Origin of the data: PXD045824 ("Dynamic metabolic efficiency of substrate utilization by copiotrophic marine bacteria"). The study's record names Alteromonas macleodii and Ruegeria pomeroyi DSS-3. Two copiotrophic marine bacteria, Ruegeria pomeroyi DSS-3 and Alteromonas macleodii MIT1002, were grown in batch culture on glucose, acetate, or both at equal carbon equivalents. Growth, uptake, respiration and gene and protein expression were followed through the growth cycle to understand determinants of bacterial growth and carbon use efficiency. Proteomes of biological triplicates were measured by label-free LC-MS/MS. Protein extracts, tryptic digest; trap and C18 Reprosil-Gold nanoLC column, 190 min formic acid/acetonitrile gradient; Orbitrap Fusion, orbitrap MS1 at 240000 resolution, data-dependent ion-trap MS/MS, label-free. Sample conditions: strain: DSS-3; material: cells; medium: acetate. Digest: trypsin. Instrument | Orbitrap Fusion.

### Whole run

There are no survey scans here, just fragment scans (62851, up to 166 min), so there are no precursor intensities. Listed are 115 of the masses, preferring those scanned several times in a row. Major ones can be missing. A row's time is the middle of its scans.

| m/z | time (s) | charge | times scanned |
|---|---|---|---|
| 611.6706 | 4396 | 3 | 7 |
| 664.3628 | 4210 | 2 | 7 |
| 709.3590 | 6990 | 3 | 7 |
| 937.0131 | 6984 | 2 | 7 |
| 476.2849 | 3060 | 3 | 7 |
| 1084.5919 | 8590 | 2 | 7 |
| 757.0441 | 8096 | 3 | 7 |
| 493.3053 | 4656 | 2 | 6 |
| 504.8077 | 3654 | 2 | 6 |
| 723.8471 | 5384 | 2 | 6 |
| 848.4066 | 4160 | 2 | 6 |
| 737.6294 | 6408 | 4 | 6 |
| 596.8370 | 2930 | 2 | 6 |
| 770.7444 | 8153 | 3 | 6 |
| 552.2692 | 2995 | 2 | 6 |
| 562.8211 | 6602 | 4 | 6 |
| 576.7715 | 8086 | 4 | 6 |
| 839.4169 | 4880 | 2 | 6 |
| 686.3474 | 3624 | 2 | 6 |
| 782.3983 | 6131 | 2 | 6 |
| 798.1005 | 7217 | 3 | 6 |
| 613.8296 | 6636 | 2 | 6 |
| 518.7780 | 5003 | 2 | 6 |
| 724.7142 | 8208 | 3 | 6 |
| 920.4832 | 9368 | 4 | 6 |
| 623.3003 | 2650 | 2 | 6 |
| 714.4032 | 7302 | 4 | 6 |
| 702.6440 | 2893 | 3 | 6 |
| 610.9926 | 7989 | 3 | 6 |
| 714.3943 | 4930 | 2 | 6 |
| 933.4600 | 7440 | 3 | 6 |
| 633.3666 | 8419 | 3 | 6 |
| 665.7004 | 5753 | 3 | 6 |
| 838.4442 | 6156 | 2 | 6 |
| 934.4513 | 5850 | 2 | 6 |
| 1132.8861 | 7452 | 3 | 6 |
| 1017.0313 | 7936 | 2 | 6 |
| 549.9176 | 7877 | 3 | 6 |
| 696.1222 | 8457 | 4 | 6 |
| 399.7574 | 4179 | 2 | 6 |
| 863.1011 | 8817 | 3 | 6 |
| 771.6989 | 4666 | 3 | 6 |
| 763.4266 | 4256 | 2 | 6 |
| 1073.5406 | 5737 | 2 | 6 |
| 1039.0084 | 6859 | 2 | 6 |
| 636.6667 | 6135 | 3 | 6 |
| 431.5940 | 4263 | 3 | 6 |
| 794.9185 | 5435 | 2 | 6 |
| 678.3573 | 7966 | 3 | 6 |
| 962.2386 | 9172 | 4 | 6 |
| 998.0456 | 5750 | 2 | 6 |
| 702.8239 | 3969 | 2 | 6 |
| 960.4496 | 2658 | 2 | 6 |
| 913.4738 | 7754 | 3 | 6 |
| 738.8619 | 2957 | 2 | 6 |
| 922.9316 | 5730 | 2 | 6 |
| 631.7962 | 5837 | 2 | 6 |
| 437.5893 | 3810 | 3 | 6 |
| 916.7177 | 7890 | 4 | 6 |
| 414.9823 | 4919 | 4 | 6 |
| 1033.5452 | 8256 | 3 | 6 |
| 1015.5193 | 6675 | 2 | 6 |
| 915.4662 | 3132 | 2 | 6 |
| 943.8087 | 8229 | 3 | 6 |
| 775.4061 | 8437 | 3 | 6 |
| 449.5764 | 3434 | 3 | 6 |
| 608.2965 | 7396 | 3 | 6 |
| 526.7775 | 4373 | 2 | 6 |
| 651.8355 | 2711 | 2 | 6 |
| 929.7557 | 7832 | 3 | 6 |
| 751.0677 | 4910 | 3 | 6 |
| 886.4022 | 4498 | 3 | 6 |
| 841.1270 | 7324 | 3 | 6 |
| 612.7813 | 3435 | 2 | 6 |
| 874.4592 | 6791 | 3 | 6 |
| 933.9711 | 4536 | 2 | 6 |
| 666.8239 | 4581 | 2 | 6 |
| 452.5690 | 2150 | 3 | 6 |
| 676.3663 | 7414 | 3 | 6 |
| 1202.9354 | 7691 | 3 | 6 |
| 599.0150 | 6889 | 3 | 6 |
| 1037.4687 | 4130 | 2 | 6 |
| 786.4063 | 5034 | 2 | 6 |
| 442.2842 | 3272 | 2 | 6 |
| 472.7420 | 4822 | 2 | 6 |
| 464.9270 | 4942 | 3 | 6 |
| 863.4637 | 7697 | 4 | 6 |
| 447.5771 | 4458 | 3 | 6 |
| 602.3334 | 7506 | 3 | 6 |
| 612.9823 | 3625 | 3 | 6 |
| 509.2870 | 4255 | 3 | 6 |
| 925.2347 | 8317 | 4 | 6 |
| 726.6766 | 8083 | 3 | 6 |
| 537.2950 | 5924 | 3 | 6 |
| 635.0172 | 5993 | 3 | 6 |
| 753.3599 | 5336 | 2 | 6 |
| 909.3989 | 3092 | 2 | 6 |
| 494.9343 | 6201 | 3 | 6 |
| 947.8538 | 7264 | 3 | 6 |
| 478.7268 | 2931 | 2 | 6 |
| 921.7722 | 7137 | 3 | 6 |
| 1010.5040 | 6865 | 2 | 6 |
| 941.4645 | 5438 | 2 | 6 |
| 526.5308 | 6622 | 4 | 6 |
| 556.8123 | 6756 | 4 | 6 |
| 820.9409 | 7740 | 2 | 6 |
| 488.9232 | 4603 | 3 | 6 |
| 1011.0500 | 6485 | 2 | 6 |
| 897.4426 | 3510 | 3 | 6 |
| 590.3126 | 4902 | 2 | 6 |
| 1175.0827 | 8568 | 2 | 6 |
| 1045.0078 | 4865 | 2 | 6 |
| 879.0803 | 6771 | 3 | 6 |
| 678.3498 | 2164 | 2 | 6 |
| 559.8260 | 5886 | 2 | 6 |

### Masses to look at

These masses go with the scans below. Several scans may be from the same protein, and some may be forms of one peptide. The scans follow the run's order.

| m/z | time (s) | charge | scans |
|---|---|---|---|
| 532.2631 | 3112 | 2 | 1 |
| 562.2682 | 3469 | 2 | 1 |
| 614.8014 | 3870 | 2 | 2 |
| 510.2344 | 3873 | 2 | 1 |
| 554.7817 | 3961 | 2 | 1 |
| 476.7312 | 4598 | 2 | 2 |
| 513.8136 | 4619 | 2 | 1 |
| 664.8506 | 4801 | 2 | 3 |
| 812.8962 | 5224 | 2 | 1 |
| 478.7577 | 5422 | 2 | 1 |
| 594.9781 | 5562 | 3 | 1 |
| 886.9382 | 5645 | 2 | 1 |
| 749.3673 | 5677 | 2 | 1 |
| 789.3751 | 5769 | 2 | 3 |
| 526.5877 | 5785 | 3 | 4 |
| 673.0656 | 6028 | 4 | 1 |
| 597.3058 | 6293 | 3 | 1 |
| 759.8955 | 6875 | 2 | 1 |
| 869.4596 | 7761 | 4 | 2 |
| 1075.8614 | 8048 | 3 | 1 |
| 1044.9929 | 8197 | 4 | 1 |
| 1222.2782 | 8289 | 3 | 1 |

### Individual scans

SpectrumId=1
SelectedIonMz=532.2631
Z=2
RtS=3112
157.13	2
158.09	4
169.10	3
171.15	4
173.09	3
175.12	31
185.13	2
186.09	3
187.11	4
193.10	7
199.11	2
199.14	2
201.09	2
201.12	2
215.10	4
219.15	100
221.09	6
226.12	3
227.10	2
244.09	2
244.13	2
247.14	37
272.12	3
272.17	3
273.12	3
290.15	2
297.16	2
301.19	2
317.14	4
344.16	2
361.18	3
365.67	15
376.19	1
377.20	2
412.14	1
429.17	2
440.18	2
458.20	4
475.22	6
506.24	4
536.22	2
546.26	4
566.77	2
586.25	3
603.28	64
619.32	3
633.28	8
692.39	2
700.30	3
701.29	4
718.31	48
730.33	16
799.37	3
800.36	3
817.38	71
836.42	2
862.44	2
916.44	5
Fragment assignments:
* 175.12 = y1
* 290.15 = y2
* 361.18 = y3
* 475.22 = y4
* 546.26 = y5
* 603.28 = y6
* 718.31 = y7
* 817.38 = y8
* 916.44 = y9
* 247.14 = b2
* 158.09 = y1-NH3
* 273.12 = y2-NH3
* 344.16 = y3-NH3
* 458.20 = y4-NH3
* 586.25 = y6-NH3
* 700.30 = y7-H2O
* 701.29 = y7-NH3
* 799.37 = y8-H2O
* 800.36 = y8-NH3
* 219.15 = a2
* 171.15 = int. VV-CO
* 186.09 = int. AN
* 187.11 = int. VD-CO
* 199.14 = int. VV
* 215.10 = int. VD
* 244.09 = int. DGA
* 272.12 = int. VDG
Top candidate: FVVDGANADR
Chance of being right: 99%
Other contenders: nothing close
Source protein: Acyl-CoA dehydrogenase, putative (SPO1967, Q5LS03)

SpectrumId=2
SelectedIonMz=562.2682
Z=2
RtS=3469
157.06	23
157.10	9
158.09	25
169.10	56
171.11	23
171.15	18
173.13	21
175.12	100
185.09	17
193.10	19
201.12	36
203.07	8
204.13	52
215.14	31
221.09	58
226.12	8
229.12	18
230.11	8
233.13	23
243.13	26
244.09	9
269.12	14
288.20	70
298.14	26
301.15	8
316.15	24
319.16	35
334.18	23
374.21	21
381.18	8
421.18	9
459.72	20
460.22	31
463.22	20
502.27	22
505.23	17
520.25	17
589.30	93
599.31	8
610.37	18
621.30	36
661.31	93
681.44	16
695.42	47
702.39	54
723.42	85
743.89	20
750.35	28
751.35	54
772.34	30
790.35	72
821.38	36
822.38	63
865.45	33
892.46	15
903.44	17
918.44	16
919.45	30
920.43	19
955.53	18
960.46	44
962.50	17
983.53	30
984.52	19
Fragment assignments:
* 204.13 = y2
* 319.16 = y3
* 505.23 = y5
* 661.31 = y7
* 790.35 = y8
* 903.44 = y9
* 960.46 = y10
* 221.09 = b2
* 334.18 = b3
* 463.22 = b4
* 301.15 = y3-H2O
* 772.34 = y8-H2O
* 193.10 = a2
* 244.09 = int. GGE
Top candidate: YGIEVGGEDGK
Chance of being right: 99%
Other contenders: nothing close
Source protein: Sulfotransferase family protein (SPO3318, Q5LN94)
Probable co-eluting peptide: VVERAPAPYLSQAQR, charge 3, m/z 562.31; its peaks: y1 175.12, y3 374.21, y4 502.27, y5 589.30, y6 702.39, b7 723.42, y7 865.45, y8 962.50, b9 983.53

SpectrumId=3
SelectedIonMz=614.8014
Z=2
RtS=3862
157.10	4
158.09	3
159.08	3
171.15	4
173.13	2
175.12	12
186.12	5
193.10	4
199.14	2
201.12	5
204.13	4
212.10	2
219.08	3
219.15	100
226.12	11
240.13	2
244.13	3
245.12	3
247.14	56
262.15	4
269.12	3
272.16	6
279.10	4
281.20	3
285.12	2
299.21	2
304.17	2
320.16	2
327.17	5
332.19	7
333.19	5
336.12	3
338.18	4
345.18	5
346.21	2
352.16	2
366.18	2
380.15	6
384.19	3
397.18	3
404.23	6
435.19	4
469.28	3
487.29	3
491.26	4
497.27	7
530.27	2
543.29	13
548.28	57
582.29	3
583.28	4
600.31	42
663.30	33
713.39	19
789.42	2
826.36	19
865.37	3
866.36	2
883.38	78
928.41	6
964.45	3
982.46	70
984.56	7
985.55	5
Fragment assignments:
* 175.12 = y1
* 262.15 = y2
* 333.19 = y3
* 404.23 = y4
* 491.26 = y5
* 548.28 = y6
* 663.30 = y7
* 826.36 = y8
* 883.38 = y9
* 982.46 = y10
* 247.14 = b2
* 346.21 = b3
* 158.09 = y1-NH3
* 245.12 = y2-NH3
* 530.27 = y6-H2O
* 866.36 = y9-NH3
* 964.45 = y10-H2O
* 219.15 = a2
* 157.10 = int. VG
* 159.08 = int. SA
* 171.15 = int. VV-CO
* 199.14 = int. VV
* 279.10 = int. YD
* 320.16 = int. VGY
* 336.12 = int. GYD
* 435.19 = int. VGYD
Top candidate: FVVGYDGSAASR
Chance of being right: 99%
Other contenders: nothing close
Source protein: Universal stress protein family protein (SPO2371, Q5LQW2)
Probable co-eluting peptide: GSVTGLIGPNGAGK, charge 2, m/z 614.34; its peaks: y2 204.13, b3 244.13, y4 332.19, b4 345.18, y6 543.29, y7 600.31, y8 713.39

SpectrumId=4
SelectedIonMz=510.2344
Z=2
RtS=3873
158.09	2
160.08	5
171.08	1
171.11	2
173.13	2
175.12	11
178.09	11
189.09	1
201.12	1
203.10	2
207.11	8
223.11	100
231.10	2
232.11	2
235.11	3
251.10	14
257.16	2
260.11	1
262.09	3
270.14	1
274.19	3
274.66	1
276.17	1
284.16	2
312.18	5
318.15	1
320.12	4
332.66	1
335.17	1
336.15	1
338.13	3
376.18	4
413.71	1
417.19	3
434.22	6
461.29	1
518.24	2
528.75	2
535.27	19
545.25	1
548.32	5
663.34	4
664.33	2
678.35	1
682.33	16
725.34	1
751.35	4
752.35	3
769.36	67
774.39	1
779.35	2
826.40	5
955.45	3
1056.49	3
Fragment assignments:
* 175.12 = y1
* 274.19 = y2
* 434.22 = y3
* 535.27 = y4
* 682.33 = y5
* 769.36 = y6
* 251.10 = b2
* 338.13 = b3
* 158.09 = y1-NH3
* 257.16 = y2-NH3
* 417.19 = y3-NH3
* 518.24 = y4-NH3
* 332.66 = y5-H2O(2+)
* 751.35 = y6-H2O
* 376.18 = y6-H2O(2+)
* 320.12 = b3-H2O
* 223.11 = a2
* 207.11 = int. SF-CO
* 232.11 = int. C(+57.02)V-CO
* 235.11 = int. SF
* 260.11 = int. C(+57.02)V
* 262.09 = int. TC(+57.02)
* 318.15 = int. SFT-H2O
* 336.15 = int. SFT
Top candidate: SYSFTC(+57.02)VR
Chance of being right: 99%
Other contenders: nothing close
Source protein: Sulfotransferase family protein (SPO3318, Q5LN94)

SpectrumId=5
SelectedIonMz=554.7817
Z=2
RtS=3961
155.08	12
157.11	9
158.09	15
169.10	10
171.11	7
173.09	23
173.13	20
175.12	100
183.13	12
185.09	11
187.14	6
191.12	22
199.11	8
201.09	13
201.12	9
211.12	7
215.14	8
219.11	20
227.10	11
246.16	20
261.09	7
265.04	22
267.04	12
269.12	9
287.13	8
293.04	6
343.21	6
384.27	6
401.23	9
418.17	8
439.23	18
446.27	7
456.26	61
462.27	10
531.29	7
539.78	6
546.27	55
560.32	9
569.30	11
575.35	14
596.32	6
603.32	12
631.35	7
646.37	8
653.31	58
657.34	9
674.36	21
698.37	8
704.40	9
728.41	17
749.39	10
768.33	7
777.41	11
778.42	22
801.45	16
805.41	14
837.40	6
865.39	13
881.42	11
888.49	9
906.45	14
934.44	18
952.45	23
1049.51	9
Fragment assignments:
* 175.12 = y1
* 653.31 = y5
* 768.33 = y6
* 881.42 = y7
* 952.45 = y8
* 456.26 = b4
* 603.32 = b5
* 674.36 = b6
* 805.41 = b7
* 934.44 = b8
* 157.11 = y1-H2O
* 158.09 = y1-NH3
* 287.13 = y2-NH3
* 418.17 = y3-NH3
* 211.12 = b2-NH3
* 439.23 = b4-NH3
* 657.34 = b6-NH3
* 646.37 = a6
* 777.41 = a7
* 906.45 = a8
* 546.27 = p-NH3(2+)
* 191.12 = int. FA-CO
* 219.11 = int. FA
* 261.09 = int. ME
Top candidate: RALDFAMER
Chance of being right: 99%
Other contenders: nothing close
Source protein: Universal stress protein family protein (SPO2371, Q5LQW2)

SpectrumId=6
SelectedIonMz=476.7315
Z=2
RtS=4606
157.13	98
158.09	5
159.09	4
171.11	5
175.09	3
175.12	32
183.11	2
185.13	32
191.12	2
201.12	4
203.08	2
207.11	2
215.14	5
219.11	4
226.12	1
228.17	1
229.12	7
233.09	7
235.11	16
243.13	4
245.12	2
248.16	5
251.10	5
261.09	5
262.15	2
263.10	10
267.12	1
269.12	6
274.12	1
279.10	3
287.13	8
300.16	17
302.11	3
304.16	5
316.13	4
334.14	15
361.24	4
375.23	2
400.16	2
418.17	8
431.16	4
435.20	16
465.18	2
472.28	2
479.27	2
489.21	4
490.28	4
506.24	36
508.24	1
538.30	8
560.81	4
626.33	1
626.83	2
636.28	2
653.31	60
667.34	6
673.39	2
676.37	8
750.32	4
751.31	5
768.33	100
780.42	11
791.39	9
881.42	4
Against scan 5, the neutral mass is about 156.10 Da lighter. Recurring here: that scan's y1, y5, y6 and y7. Moved by the same mass: scan 5's b4 to 300.16 (b3 here).
Fragment assignments:
* 175.12 = y1
* 304.16 = y2
* 435.20 = y3
* 506.24 = y4
* 653.31 = y5
* 768.33 = y6
* 881.42 = y7
* 185.13 = b2
* 300.16 = b3
* 158.09 = y1-NH3
* 287.13 = y2-NH3
* 418.17 = y3-NH3
* 489.21 = y4-NH3
* 636.28 = y5-NH3
* 750.32 = y6-H2O
* 751.31 = y6-NH3
* 157.13 = a2
* 175.09 = int. AM-CO
* 191.12 = int. FA-CO
* 201.12 = int. LD-CO
* 203.08 = int. AM
* 219.11 = int. FA
* 229.12 = int. LD
* 233.09 = int. ME-CO
* 235.11 = int. DF-CO
* 261.09 = int. ME
* 263.10 = int. DF
* 334.14 = int. DFA
* 465.18 = int. DFAM
Top candidate: ALDFAMER
Chance of being right: 99%
Other contenders: nothing close
Source protein: Universal stress protein family protein (SPO2371, Q5LQW2)

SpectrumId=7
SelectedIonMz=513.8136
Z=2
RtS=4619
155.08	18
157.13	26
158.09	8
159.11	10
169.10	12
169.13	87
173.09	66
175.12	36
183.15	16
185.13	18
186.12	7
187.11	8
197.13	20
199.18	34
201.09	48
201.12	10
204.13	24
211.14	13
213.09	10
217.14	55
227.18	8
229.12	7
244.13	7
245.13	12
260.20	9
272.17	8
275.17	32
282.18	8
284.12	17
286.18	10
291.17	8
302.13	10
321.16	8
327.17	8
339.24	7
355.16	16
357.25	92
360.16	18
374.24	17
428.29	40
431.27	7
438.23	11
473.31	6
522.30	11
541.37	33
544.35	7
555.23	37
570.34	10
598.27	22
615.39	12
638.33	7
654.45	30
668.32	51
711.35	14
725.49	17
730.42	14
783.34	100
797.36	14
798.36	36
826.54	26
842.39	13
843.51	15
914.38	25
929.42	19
Fragment assignments:
* 260.20 = y2
* 357.25 = y3
* 428.29 = y4
* 541.37 = y5
* 654.45 = y6
* 725.49 = y7
* 826.54 = y8
* 201.09 = b2
* 302.13 = b3
* 339.24 = y3-H2O
* 284.12 = b3-H2O
* 355.16 = b4-H2O
* 173.09 = a2
* 282.18 = int. LAP
* 286.18 = int. TAI
Top candidate: AETAILAPLK
Chance of being right: 99%
Other contenders: nothing close
Source protein: Universal stress protein family protein (SPO2371, Q5LQW2)
Probable co-eluting peptide: LMDLGC(+57.02)YR, charge 2, m/z 514.24; its peaks: y1 175.12, b2 245.13, b3 360.16, y4 555.23, y5 668.32, y6 783.34, y7 914.38

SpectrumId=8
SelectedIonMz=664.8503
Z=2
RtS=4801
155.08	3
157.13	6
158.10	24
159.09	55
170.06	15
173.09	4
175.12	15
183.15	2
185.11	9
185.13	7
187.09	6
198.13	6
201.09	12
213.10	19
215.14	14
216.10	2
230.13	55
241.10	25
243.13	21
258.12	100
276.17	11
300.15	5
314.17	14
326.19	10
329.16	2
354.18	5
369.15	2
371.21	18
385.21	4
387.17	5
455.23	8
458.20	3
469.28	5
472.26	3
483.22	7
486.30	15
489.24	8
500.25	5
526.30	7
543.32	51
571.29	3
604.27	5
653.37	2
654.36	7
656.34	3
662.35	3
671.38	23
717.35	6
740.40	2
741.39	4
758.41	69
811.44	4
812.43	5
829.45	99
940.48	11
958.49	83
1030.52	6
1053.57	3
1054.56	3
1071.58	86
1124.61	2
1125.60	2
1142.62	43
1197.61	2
Fragment assignments:
* 175.12 = y1
* 276.17 = y2
* 486.30 = y4
* 543.32 = y5
* 671.38 = y6
* 758.41 = y7
* 829.45 = y8
* 958.49 = y9
* 1071.58 = y10
* 1142.62 = y11
* 258.12 = b2
* 371.21 = b3
* 500.25 = b4
* 571.29 = b5
* 469.28 = y4-NH3
* 526.30 = y5-NH3
* 653.37 = y6-H2O
* 654.36 = y6-NH3
* 740.40 = y7-H2O
* 741.39 = y7-NH3
* 811.44 = y8-H2O
* 812.43 = y8-NH3
* 940.48 = y9-H2O
* 1053.57 = y10-H2O
* 1054.56 = y10-NH3
* 1124.61 = y11-H2O
* 230.13 = a2
* 472.26 = a4
* 656.34 = p-NH3(2+)
* 155.08 = int. GP
* 157.13 = int. AL-CO
* 185.13 = int. AL
* 215.14 = int. IT
* 216.10 = int. SQ
* 243.13 = int. LE
* 314.17 = int. ALE
* 385.21 = int. ALEA
* 159.09 = imm W
Top candidate: WALEASQGPITR
Chance of being right: 99%
Other contenders: nothing close
Source protein: Sulfotransferase family protein (SPO3318, Q5LN94)
Probable co-eluting peptide: AEVAELLDGQER, charge 2, m/z 665.33; its peaks: b2 201.09, b3 300.15, y4 489.24, y5 604.27, y6 717.35, y9 1030.52

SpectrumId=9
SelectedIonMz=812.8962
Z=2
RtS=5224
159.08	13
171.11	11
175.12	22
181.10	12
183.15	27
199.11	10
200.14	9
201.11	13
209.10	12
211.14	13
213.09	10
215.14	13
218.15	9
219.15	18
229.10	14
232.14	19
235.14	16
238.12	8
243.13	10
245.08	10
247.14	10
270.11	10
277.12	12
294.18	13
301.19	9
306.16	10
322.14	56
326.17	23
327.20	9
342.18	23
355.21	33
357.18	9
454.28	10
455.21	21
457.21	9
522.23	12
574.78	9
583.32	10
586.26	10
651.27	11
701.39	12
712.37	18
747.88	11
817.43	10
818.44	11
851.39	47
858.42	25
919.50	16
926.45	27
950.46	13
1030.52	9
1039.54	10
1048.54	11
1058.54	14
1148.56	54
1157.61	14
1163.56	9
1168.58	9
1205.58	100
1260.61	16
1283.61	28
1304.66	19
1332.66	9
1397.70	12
Fragment assignments:
* 218.15 = y2
* 355.21 = y3
* 454.28 = y4
* 583.32 = y5
* 926.45 = y8
* 1039.54 = y9
* 1168.58 = y10
* 1283.61 = y11
* 229.10 = b2
* 342.18 = b3
* 457.21 = b4
* 586.26 = b5
* 200.14 = y2-H2O
* 455.21 = y8-NH3(2+)
* 201.11 = a2
* 326.17 = int. PID
Top candidate: MPIDEIDLDEVHAK
Chance of being right: 99%
Other contenders: nothing close
Source protein: Sulfotransferase family protein (SPO3318, Q5LN94)
Probable co-eluting peptide: SAYVGPTVSIESEMR, charge 2, m/z 813.39; its peaks: b2 159.08, y1 175.12, y2 306.16, b3 322.14, y4 522.23, y5 651.27, y7 851.39, y8 950.46, y10 1148.56, y11 1205.58, y12 1304.66

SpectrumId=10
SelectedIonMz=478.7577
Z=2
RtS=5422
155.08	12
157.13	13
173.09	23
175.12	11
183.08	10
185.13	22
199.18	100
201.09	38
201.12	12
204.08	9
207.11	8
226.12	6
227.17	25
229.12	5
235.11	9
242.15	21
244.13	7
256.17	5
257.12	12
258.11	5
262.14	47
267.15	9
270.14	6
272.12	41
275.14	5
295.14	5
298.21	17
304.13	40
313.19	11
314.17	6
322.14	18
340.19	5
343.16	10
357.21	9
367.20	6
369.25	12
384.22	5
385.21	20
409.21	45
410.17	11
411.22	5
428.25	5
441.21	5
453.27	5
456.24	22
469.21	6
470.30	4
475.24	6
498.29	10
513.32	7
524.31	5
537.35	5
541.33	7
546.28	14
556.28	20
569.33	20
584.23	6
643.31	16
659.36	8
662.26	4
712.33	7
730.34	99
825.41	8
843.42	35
Fragment assignments:
* 262.14 = y2
* 409.21 = y3
* 556.28 = y4
* 643.31 = y5
* 730.34 = y6
* 843.42 = y7
* 227.17 = b2
* 244.13 = y2-H2O
* 712.33 = y6-H2O
* 825.41 = y7-H2O
* 199.18 = a2
* 201.12 = int. LS
* 207.11 = int. SF-CO
* 235.11 = int. SF
* 267.15 = int. FF-CO
* 295.14 = int. FF
* 304.13 = int. SSF-H2O
* 322.14 = int. SSF
* 410.17 = int. FFD
* 469.21 = int. SSFF
Top candidate: ILSSFFDK
Chance of being right: 99%
Other contenders: nothing close
Source protein: Sulfotransferase family protein (SPO3318, Q5LN94)
Probable co-eluting peptide: AEAILALQAG, charge 2, m/z 478.77; its peaks: b2 201.09, b3 272.12, y3 275.14, b4 385.21, b5 498.29, b6 569.33

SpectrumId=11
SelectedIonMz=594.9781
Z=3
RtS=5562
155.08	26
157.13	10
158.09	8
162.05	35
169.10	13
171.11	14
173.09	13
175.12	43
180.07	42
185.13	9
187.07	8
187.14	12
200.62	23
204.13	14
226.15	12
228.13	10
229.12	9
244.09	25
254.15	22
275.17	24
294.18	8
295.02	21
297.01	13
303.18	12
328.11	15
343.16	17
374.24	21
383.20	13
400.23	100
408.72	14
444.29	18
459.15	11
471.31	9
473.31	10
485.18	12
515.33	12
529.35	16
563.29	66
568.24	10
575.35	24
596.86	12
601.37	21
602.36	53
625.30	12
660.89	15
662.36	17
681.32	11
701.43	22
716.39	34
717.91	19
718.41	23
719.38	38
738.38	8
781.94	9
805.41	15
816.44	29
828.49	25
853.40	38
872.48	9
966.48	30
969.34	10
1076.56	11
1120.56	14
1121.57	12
Fragment assignments:
* 175.12 = y1
* 303.18 = y3
* 400.23 = y4
* 200.62 = y4(2+)
* 563.29 = y5
* 662.36 = y6
* 719.38 = y7
* 816.44 = y8
* 408.72 = y8(2+)
* 173.09 = b2
* 625.30 = b6
* 738.38 = b7
* 853.40 = b8
* 966.48 = b9
* 1120.56 = b11
* 158.09 = y1-NH3
* 383.20 = y4-NH3
* 155.08 = b2-H2O
* 169.10 = int. PA
* 229.12 = int. ID
* 254.15 = int. PGV
Top candidate: ATLSDHIDLPGVYPAGR as its M+1 isotope
Chance of being right: 99%
Other contenders: nothing close
Source protein: Pseudouridine synthase (SPO2124, Q5LRK3)

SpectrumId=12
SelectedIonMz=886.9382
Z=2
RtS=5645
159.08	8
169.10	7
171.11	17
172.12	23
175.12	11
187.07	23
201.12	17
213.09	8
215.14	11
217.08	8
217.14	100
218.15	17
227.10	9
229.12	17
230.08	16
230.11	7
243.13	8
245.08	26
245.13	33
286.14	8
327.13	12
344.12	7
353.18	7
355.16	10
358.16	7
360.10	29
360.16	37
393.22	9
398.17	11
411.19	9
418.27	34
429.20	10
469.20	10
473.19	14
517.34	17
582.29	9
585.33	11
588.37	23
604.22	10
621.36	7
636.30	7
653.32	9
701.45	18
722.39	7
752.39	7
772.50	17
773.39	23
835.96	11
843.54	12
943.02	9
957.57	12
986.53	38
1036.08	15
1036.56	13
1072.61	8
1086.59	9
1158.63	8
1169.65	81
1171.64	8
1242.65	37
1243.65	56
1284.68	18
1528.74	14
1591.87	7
Fragment assignments:
* 218.15 = y2
* 418.27 = y4
* 517.34 = y5
* 588.37 = y6
* 701.45 = y7
* 772.50 = y8
* 957.57 = y10
* 1072.61 = y11
* 1169.65 = y12
* 585.33 = y12(2+)
* 1284.68 = y13
* 1528.74 = y15
* 245.13 = b2
* 360.16 = b3
* 604.22 = b5
* 201.12 = y2-NH3
* 217.14 = a2
* 171.11 = int. AV
* 213.09 = int. DP
* 217.08 = int. DE-CO
* 229.12 = int. LD
* 230.08 = int. DN
* 245.08 = int. DE
* 327.13 = int. PDN
* 358.16 = int. LDE
* 360.10 = int. DED
* 398.17 = int. PDNA
* 469.20 = int. PDNAA
* 473.19 = int. LDED
* 582.29 = int. PDNAAL
Top candidate: MLDEDPDNAALAVSLAK
Chance of being right: 99%
Other contenders: nothing close
Source protein: Acyl-CoA dehydrogenase, putative (SPO1967, Q5LS03)
Probable co-eluting peptide: ELGEVPTATVPAPDFAR, charge 2, m/z 885.46; its peaks: y1 175.12, b2 243.13, y3 393.22, b4 429.20, y7 773.39, y12 1242.65

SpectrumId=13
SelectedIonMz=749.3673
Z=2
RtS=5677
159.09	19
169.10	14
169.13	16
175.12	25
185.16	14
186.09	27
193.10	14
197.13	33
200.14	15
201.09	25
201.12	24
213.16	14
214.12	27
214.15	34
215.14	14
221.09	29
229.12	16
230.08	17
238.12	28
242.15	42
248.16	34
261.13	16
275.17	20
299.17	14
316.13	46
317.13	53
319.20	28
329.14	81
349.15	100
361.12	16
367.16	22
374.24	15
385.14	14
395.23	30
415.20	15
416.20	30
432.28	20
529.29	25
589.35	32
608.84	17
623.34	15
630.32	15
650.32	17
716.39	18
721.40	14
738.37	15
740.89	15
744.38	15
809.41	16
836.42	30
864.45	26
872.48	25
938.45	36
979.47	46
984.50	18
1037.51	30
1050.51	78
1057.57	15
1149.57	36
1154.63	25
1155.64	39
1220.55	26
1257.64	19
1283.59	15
Fragment assignments:
* 248.16 = y2
* 319.20 = y3
* 432.28 = y4
* 650.32 = y6
* 864.45 = y8
* 979.47 = y9
* 1050.51 = y10
* 1149.57 = y11
* 221.09 = b2
* 349.15 = b3
* 529.29 = y5-H2O
* 630.32 = y12-H2O(2+)
* 193.10 = a2
* 299.17 = int. QVA
Top candidate: YGQVADTLCDIATK
Chance of being right: 99%
Other contenders: nothing close
Source protein: Universal stress protein family protein (SPO2371, Q5LQW2)

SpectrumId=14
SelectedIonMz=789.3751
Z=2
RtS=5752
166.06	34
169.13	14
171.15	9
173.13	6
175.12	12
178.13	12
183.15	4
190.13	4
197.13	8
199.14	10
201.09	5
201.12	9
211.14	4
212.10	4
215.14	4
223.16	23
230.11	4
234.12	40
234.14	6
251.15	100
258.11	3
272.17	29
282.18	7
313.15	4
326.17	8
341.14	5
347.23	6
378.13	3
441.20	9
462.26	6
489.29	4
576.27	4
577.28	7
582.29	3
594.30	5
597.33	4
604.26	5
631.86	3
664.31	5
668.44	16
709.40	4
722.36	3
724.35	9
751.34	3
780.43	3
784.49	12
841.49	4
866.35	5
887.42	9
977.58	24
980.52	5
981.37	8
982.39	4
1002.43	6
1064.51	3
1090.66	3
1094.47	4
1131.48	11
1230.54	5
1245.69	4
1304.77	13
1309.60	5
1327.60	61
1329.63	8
Fragment assignments:
* 234.14 = y2
* 347.23 = y3
* 462.26 = y4
* 577.28 = y5
* 724.35 = y6
* 887.42 = y7
* 1002.43 = y8
* 1131.48 = y9
* 1230.54 = y10
* 1327.60 = y11
* 664.31 = y11(2+)
* 251.15 = b2
* 1309.60 = y11-H2O
* 223.16 = a2
* 326.17 = int. PVE
* 378.13 = int. FDD
* 441.20 = int. PVED
* 604.26 = int. PVEDY
Top candidate: LHPVEDYFDDLSK
Chance of being right: 99%
Other contenders: nothing close
Source protein: Sulfotransferase family protein (SPO3318, Q5LN94)

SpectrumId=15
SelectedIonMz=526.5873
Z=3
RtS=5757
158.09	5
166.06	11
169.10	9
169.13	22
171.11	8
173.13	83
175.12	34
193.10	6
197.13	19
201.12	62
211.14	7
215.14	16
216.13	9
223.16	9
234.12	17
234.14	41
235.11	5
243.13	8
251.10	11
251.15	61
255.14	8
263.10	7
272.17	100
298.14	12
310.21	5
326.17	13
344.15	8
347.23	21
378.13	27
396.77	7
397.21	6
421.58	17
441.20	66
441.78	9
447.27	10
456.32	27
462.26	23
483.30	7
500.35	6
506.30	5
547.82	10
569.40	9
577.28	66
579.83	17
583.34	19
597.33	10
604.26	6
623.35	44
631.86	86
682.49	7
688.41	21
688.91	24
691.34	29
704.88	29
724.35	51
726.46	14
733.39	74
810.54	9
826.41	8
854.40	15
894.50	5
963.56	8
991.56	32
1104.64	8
Same neutral mass as scan 14, in a different charge state and at about the same time. The peaks in common include scan 14's b2, y2, y3, y4, y5 and y6.
Fragment assignments:
* 234.14 = y2
* 347.23 = y3
* 462.26 = y4
* 577.28 = y5
* 724.35 = y6
* 251.15 = b2
* 447.27 = b4
* 691.34 = b6
* 854.40 = b7
* 216.13 = y2-H2O
* 223.16 = a2
* 826.41 = a7
* 326.17 = int. PVE
* 378.13 = int. FDD
* 441.20 = int. PVED
* 604.26 = int. PVEDY
Top candidate: LHPVEDYFDDLSK
Chance of being right: 99%
Other contenders: nothing close
Source protein: Sulfotransferase family protein (SPO3318, Q5LN94)

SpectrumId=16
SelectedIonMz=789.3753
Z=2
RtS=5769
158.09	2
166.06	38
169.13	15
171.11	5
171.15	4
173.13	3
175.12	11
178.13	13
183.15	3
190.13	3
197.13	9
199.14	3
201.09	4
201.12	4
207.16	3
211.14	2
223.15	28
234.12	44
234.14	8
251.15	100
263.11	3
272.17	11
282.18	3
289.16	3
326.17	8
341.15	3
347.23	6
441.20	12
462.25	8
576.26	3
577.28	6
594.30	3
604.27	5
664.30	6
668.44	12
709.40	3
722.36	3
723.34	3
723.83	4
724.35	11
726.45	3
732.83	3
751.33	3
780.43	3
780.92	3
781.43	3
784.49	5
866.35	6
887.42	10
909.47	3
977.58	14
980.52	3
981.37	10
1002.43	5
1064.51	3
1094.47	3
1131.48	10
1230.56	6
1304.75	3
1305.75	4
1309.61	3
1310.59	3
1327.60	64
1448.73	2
Same precursor as scan 14 and at about the same time. Shared peaks include that scan's y5, y6, y7, y8, y9, y10, y11 and y11(2+).
Fragment assignments:
* 234.14 = y2
* 347.23 = y3
* 462.25 = y4
* 577.28 = y5
* 724.35 = y6
* 887.42 = y7
* 1002.43 = y8
* 1131.48 = y9
* 1230.56 = y10
* 1327.60 = y11
* 664.30 = y11(2+)
* 732.83 = y12(2+)
* 251.15 = b2
* 1310.59 = y11-NH3
* 723.83 = y12-H2O(2+)
* 223.15 = a2
* 169.13 = int. PV-CO
* 173.13 = int. LS-CO
* 197.13 = int. PV
* 201.12 = int. LS
* 326.17 = int. PVE
* 441.20 = int. PVED
* 751.33 = int. PVEDYF
Top candidate: LHPVEDYFDDLSK
Chance of being right: 99%
Other contenders: nothing close
Source protein: Sulfotransferase family protein (SPO3318, Q5LN94)

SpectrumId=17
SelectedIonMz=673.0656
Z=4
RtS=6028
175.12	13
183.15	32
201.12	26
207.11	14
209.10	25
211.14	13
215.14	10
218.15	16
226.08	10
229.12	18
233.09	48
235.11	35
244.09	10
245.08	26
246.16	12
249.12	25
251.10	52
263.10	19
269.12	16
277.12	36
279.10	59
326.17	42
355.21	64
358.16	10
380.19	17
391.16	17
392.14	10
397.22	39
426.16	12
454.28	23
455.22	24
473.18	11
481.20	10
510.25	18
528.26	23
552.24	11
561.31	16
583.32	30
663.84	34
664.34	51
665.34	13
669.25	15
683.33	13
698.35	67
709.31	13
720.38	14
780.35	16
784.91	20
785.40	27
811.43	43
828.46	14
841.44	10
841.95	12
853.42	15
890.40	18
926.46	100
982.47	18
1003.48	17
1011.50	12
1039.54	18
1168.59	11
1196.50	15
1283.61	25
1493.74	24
Compared with scan 9, the neutral mass is about 1064.46 Da heavier. Shared peaks include scan 9's y2, y3, y4, y5, y8, y9, y10 and y11.
Fragment assignments:
* 218.15 = y2
* 355.21 = y3
* 454.28 = y4
* 583.32 = y5
* 698.35 = y6
* 811.43 = y7
* 926.46 = y8
* 1039.54 = y9
* 1168.59 = y10
* 1283.61 = y11
* 1493.74 = y13
* 279.10 = b2
* 426.16 = b3
* 669.25 = b5
* 1196.50 = b10
* 201.12 = y2-NH3
* 455.22 = y8-NH3(2+)
* 251.10 = a2
* 183.15 = int. PI-CO
* 209.10 = int. HA
* 211.14 = int. PI
* 226.08 = int. EN-H2O
* 229.12 = int. ID
* 235.11 = int. DF-CO
* 244.09 = int. EN
* 245.08 = int. DE
* 249.12 = int. FE-CO
* 263.10 = int. DF
* 269.12 = int. NPG
* 277.12 = int. FE
* 326.17 = int. PID
* 358.16 = int. IDE
* 391.16 = int. FEN
* 392.14 = int. DFE
* 397.22 = int. PGNK
* 473.18 = int. DEID
* 481.20 = int. DEVH
* 528.26 = int. PGNKM
* 683.33 = int. PIDEID
Top candidate: YDFENPGNKMPIDEIDLDEVHAK
Chance of being right: 99%
Other contenders: nothing close
Source protein: Sulfotransferase family protein (SPO3318, Q5LN94)

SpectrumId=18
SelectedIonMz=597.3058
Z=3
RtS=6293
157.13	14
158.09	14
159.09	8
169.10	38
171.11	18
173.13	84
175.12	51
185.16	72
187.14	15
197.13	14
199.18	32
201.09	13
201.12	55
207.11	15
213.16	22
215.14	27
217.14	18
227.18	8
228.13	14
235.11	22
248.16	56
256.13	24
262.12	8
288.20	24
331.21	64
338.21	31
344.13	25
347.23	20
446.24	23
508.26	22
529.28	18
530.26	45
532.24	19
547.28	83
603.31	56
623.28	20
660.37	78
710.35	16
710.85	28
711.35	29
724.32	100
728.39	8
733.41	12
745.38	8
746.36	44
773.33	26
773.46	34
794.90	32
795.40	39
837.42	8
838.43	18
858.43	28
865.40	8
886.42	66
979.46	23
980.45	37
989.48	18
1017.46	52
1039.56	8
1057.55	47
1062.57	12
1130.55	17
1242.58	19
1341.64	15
Fragment assignments:
* 175.12 = y1
* 331.21 = y3
* 446.24 = y4
* 547.28 = y5
* 660.37 = y6
* 773.33 = b7
* 886.42 = b8
* 1017.46 = b9
* 1130.55 = b10
* 158.09 = y1-NH3
* 201.12 = a2
* 858.43 = a8
Top candidate: LDRDSEGLMLLTDVGR
Chance of being right: 99%
Other contenders: nothing close
Source protein: Pseudouridine synthase (SPO2124, Q5LRK3)

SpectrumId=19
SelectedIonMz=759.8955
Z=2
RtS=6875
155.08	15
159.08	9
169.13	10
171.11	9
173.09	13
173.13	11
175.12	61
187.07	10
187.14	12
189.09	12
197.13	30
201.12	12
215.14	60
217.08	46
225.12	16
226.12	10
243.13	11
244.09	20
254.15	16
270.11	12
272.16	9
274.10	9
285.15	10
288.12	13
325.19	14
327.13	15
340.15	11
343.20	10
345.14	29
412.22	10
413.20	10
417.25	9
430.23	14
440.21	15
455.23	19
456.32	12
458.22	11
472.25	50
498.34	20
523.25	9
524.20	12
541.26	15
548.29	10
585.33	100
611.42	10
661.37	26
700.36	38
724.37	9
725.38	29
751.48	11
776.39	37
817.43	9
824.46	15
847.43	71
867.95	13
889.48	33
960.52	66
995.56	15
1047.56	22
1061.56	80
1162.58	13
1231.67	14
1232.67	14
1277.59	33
Fragment assignments:
* 175.12 = y1
* 472.25 = y4
* 585.33 = y5
* 700.36 = y6
* 847.43 = y7
* 960.52 = y8
* 1061.56 = y9
* 1231.67 = y11
* 217.08 = b2
* 288.12 = b3
* 345.14 = b4
* 458.22 = b5
* 455.23 = y4-NH3
* 270.11 = b3-H2O
* 327.13 = b4-H2O
* 440.21 = b5-H2O
* 541.26 = b6-H2O
* 189.09 = a2
* 430.23 = a5
* 159.08 = int. DA-CO
* 171.11 = int. GL
* 187.07 = int. DA
* 187.14 = int. LT-CO
* 197.13 = int. LT-H2O
* 215.14 = int. LT
* 244.09 = int. DAG
* 254.15 = int. GLT-H2O
* 272.16 = int. GLT
* 343.20 = int. AGLT
* 1232.67 = y11 iso1
Top candidate: TDAGLTLFDLPAER
Chance of being right: 99%
Other contenders: nothing close
Source protein: Acyl-CoA dehydrogenase, putative (SPO1967, Q5LS03)
Probable co-eluting peptide: ELDDSAIDLMLER, charge 2, m/z 760.36; its peaks: b2 243.13, y3 417.25, y4 548.29, y5 661.37, y7 889.48, y10 1162.58

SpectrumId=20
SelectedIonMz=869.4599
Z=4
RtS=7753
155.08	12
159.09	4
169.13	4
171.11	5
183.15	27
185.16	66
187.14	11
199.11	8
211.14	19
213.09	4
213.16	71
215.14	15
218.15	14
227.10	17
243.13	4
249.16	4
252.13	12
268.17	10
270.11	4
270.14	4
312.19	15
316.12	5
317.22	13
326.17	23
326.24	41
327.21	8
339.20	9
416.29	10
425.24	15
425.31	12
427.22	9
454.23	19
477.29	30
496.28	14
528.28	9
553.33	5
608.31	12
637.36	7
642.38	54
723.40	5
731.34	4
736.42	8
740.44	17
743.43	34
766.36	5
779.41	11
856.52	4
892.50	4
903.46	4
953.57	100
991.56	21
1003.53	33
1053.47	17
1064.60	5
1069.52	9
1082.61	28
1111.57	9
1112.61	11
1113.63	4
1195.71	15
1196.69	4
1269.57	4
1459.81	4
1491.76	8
Fragment assignments:
* 637.36 = y5
* 736.42 = y6
* 991.56 = y9
* 496.28 = y9(2+)
* 326.24 = b3
* 642.38 = b7
Top candidate: ILVTGGTGSFGTRFISRVLQDYDPSAVIVYSR
Chance of being right: 60%
Other contenders: nothing close
Source protein: UDP-N-acetylglucosamine 4,6-dehydratase (Inverting) (pseB, A0A9Q3WQ19), if the peptide is right

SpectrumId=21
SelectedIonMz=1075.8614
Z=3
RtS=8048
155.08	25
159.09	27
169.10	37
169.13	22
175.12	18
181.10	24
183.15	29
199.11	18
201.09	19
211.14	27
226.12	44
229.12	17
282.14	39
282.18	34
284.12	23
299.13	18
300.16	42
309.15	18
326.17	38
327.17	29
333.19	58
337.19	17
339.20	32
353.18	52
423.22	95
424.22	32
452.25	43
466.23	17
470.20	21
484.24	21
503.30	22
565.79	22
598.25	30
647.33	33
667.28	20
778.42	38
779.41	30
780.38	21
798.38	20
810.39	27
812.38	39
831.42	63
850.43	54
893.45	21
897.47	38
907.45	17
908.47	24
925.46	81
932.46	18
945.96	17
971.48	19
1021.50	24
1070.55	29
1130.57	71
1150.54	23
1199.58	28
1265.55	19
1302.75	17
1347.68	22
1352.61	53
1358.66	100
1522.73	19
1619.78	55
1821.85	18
Fragment assignments:
* 647.33 = y6
* 831.42 = y8
* 932.46 = y9
* 1130.57 = y11
* 565.79 = y11(2+)
* 1358.66 = y13
* 971.48 = b9
* 1070.55 = b10
* 159.09 = imm W
Top candidate: IGDWTLDGLVPGEWQSLPMPTTPSPSTSQK
Chance of being right: 60%
Other contenders: nothing close
Source protein: Pseudouridine synthase (SPO2124, Q5LRK3), if the peptide is right

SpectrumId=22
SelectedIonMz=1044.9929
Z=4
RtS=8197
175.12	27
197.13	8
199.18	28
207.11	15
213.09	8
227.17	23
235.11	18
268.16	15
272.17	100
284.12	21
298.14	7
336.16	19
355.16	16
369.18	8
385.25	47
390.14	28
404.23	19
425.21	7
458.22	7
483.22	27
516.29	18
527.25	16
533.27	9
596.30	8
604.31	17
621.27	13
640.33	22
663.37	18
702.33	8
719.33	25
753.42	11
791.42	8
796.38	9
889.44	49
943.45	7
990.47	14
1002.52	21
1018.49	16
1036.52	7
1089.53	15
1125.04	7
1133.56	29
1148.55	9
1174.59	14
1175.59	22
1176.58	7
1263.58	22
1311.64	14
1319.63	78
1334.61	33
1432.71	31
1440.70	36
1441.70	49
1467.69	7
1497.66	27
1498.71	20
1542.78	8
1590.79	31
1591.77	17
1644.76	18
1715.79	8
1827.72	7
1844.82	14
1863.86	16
Fragment assignments: none made
Top candidate: no confident match
A peptide near this m/z would explain some peaks: ILGSEGTLGEMLGLDAEWAK, charge 2, m/z 1045.52; its peaks: b2 227.17, y3 404.23, y4 533.27, y5 604.31, y6 719.33, y8 889.44, y9 1002.52, y10 1133.56, y12 1319.63, y13 1432.71, y15 1590.79

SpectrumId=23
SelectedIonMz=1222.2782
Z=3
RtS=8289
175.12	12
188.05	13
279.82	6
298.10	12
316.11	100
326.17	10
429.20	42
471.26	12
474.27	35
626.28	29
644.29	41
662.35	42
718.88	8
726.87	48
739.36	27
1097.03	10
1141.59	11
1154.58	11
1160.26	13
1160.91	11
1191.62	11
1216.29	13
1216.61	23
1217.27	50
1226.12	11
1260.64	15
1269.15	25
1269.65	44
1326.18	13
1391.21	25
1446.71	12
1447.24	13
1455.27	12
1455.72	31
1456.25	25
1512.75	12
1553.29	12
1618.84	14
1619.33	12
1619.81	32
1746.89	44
Fragment assignments: none made
Top candidate: unassigned

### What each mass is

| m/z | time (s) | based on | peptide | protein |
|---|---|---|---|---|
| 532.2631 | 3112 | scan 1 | FVVDGANADR | Acyl-CoA dehydrogenase, putative (Q5LS03) |
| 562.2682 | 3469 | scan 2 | YGIEVGGEDGK | Sulfotransferase family protein (Q5LN94) |
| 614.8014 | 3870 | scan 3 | FVVGYDGSAASR | Universal stress protein family protein (Q5LQW2) |
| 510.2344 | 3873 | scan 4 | SYSFTC(+57.02)VR | Sulfotransferase family protein (Q5LN94) |
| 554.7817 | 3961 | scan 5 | RALDFAMER | Universal stress protein family protein (Q5LQW2) |
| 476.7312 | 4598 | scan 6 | ALDFAMER | Universal stress protein family protein (Q5LQW2) |
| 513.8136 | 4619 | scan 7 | AETAILAPLK | Universal stress protein family protein (Q5LQW2) |
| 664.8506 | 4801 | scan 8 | WALEASQGPITR | Sulfotransferase family protein (Q5LN94) |
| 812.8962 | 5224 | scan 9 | MPIDEIDLDEVHAK | Sulfotransferase family protein (Q5LN94) |
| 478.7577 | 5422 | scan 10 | ILSSFFDK | Sulfotransferase family protein (Q5LN94) |
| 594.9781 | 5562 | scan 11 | ATLSDHIDLPGVYPAGR as its M+1 isotope | Pseudouridine synthase (Q5LRK3) |
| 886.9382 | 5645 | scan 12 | MLDEDPDNAALAVSLAK | Acyl-CoA dehydrogenase, putative (Q5LS03) |
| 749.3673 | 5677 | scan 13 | YGQVADTLCDIATK | Universal stress protein family protein (Q5LQW2) |
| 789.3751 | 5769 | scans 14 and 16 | LHPVEDYFDDLSK | Sulfotransferase family protein (Q5LN94) |
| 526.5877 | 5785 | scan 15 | LHPVEDYFDDLSK | Sulfotransferase family protein (Q5LN94) |
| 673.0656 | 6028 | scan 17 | YDFENPGNKMPIDEIDLDEVHAK | Sulfotransferase family protein (Q5LN94) |
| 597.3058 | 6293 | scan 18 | LDRDSEGLMLLTDVGR | Pseudouridine synthase (Q5LRK3) |
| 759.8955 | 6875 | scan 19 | TDAGLTLFDLPAER | Acyl-CoA dehydrogenase, putative (Q5LS03) |
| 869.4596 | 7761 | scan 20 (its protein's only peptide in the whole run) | ILVTGGTGSFGTRFISRVLQDYDPSAVIVYSR (uncertain) | pseB, if the peptide is right (rests on one peptide) |
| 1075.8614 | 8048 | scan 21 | IGDWTLDGLVPGEWQSLPMPTTPSPSTSQK (uncertain) | Pseudouridine synthase (Q5LRK3), if the peptide is right |
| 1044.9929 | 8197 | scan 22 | unlabelled | - |
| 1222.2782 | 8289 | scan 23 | unlabelled | - |

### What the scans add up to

- Scans 1, 12 and 19: 3 peptides of Acyl-CoA dehydrogenase, putative (SPO1967, Q5LS03). These scans cover residues 155-164, 171-184 and 296-312 of its 371 residues.
- Scans 2, 4, 8, 9, 10, 14, 15, 16 and 17: 7 peptides of Sulfotransferase family protein (SPO3318, Q5LN94). These scans cover residues 54-65, 72-79, 85-92, 115-125, 219-231 and 247-269 of its 272 residues.
- Scans 3, 5, 6, 7 and 13: 5 peptides of Universal stress protein family protein (SPO2371, Q5LQW2). These scans cover residues 5-25, 66-75 and 91-104 of its 144 residues.
- Scans 11 and 18: 2 peptides of Pseudouridine synthase (SPO2124, Q5LRK3). These scans cover residues 28-60 of its 200 residues. Scan 21 may belong here too.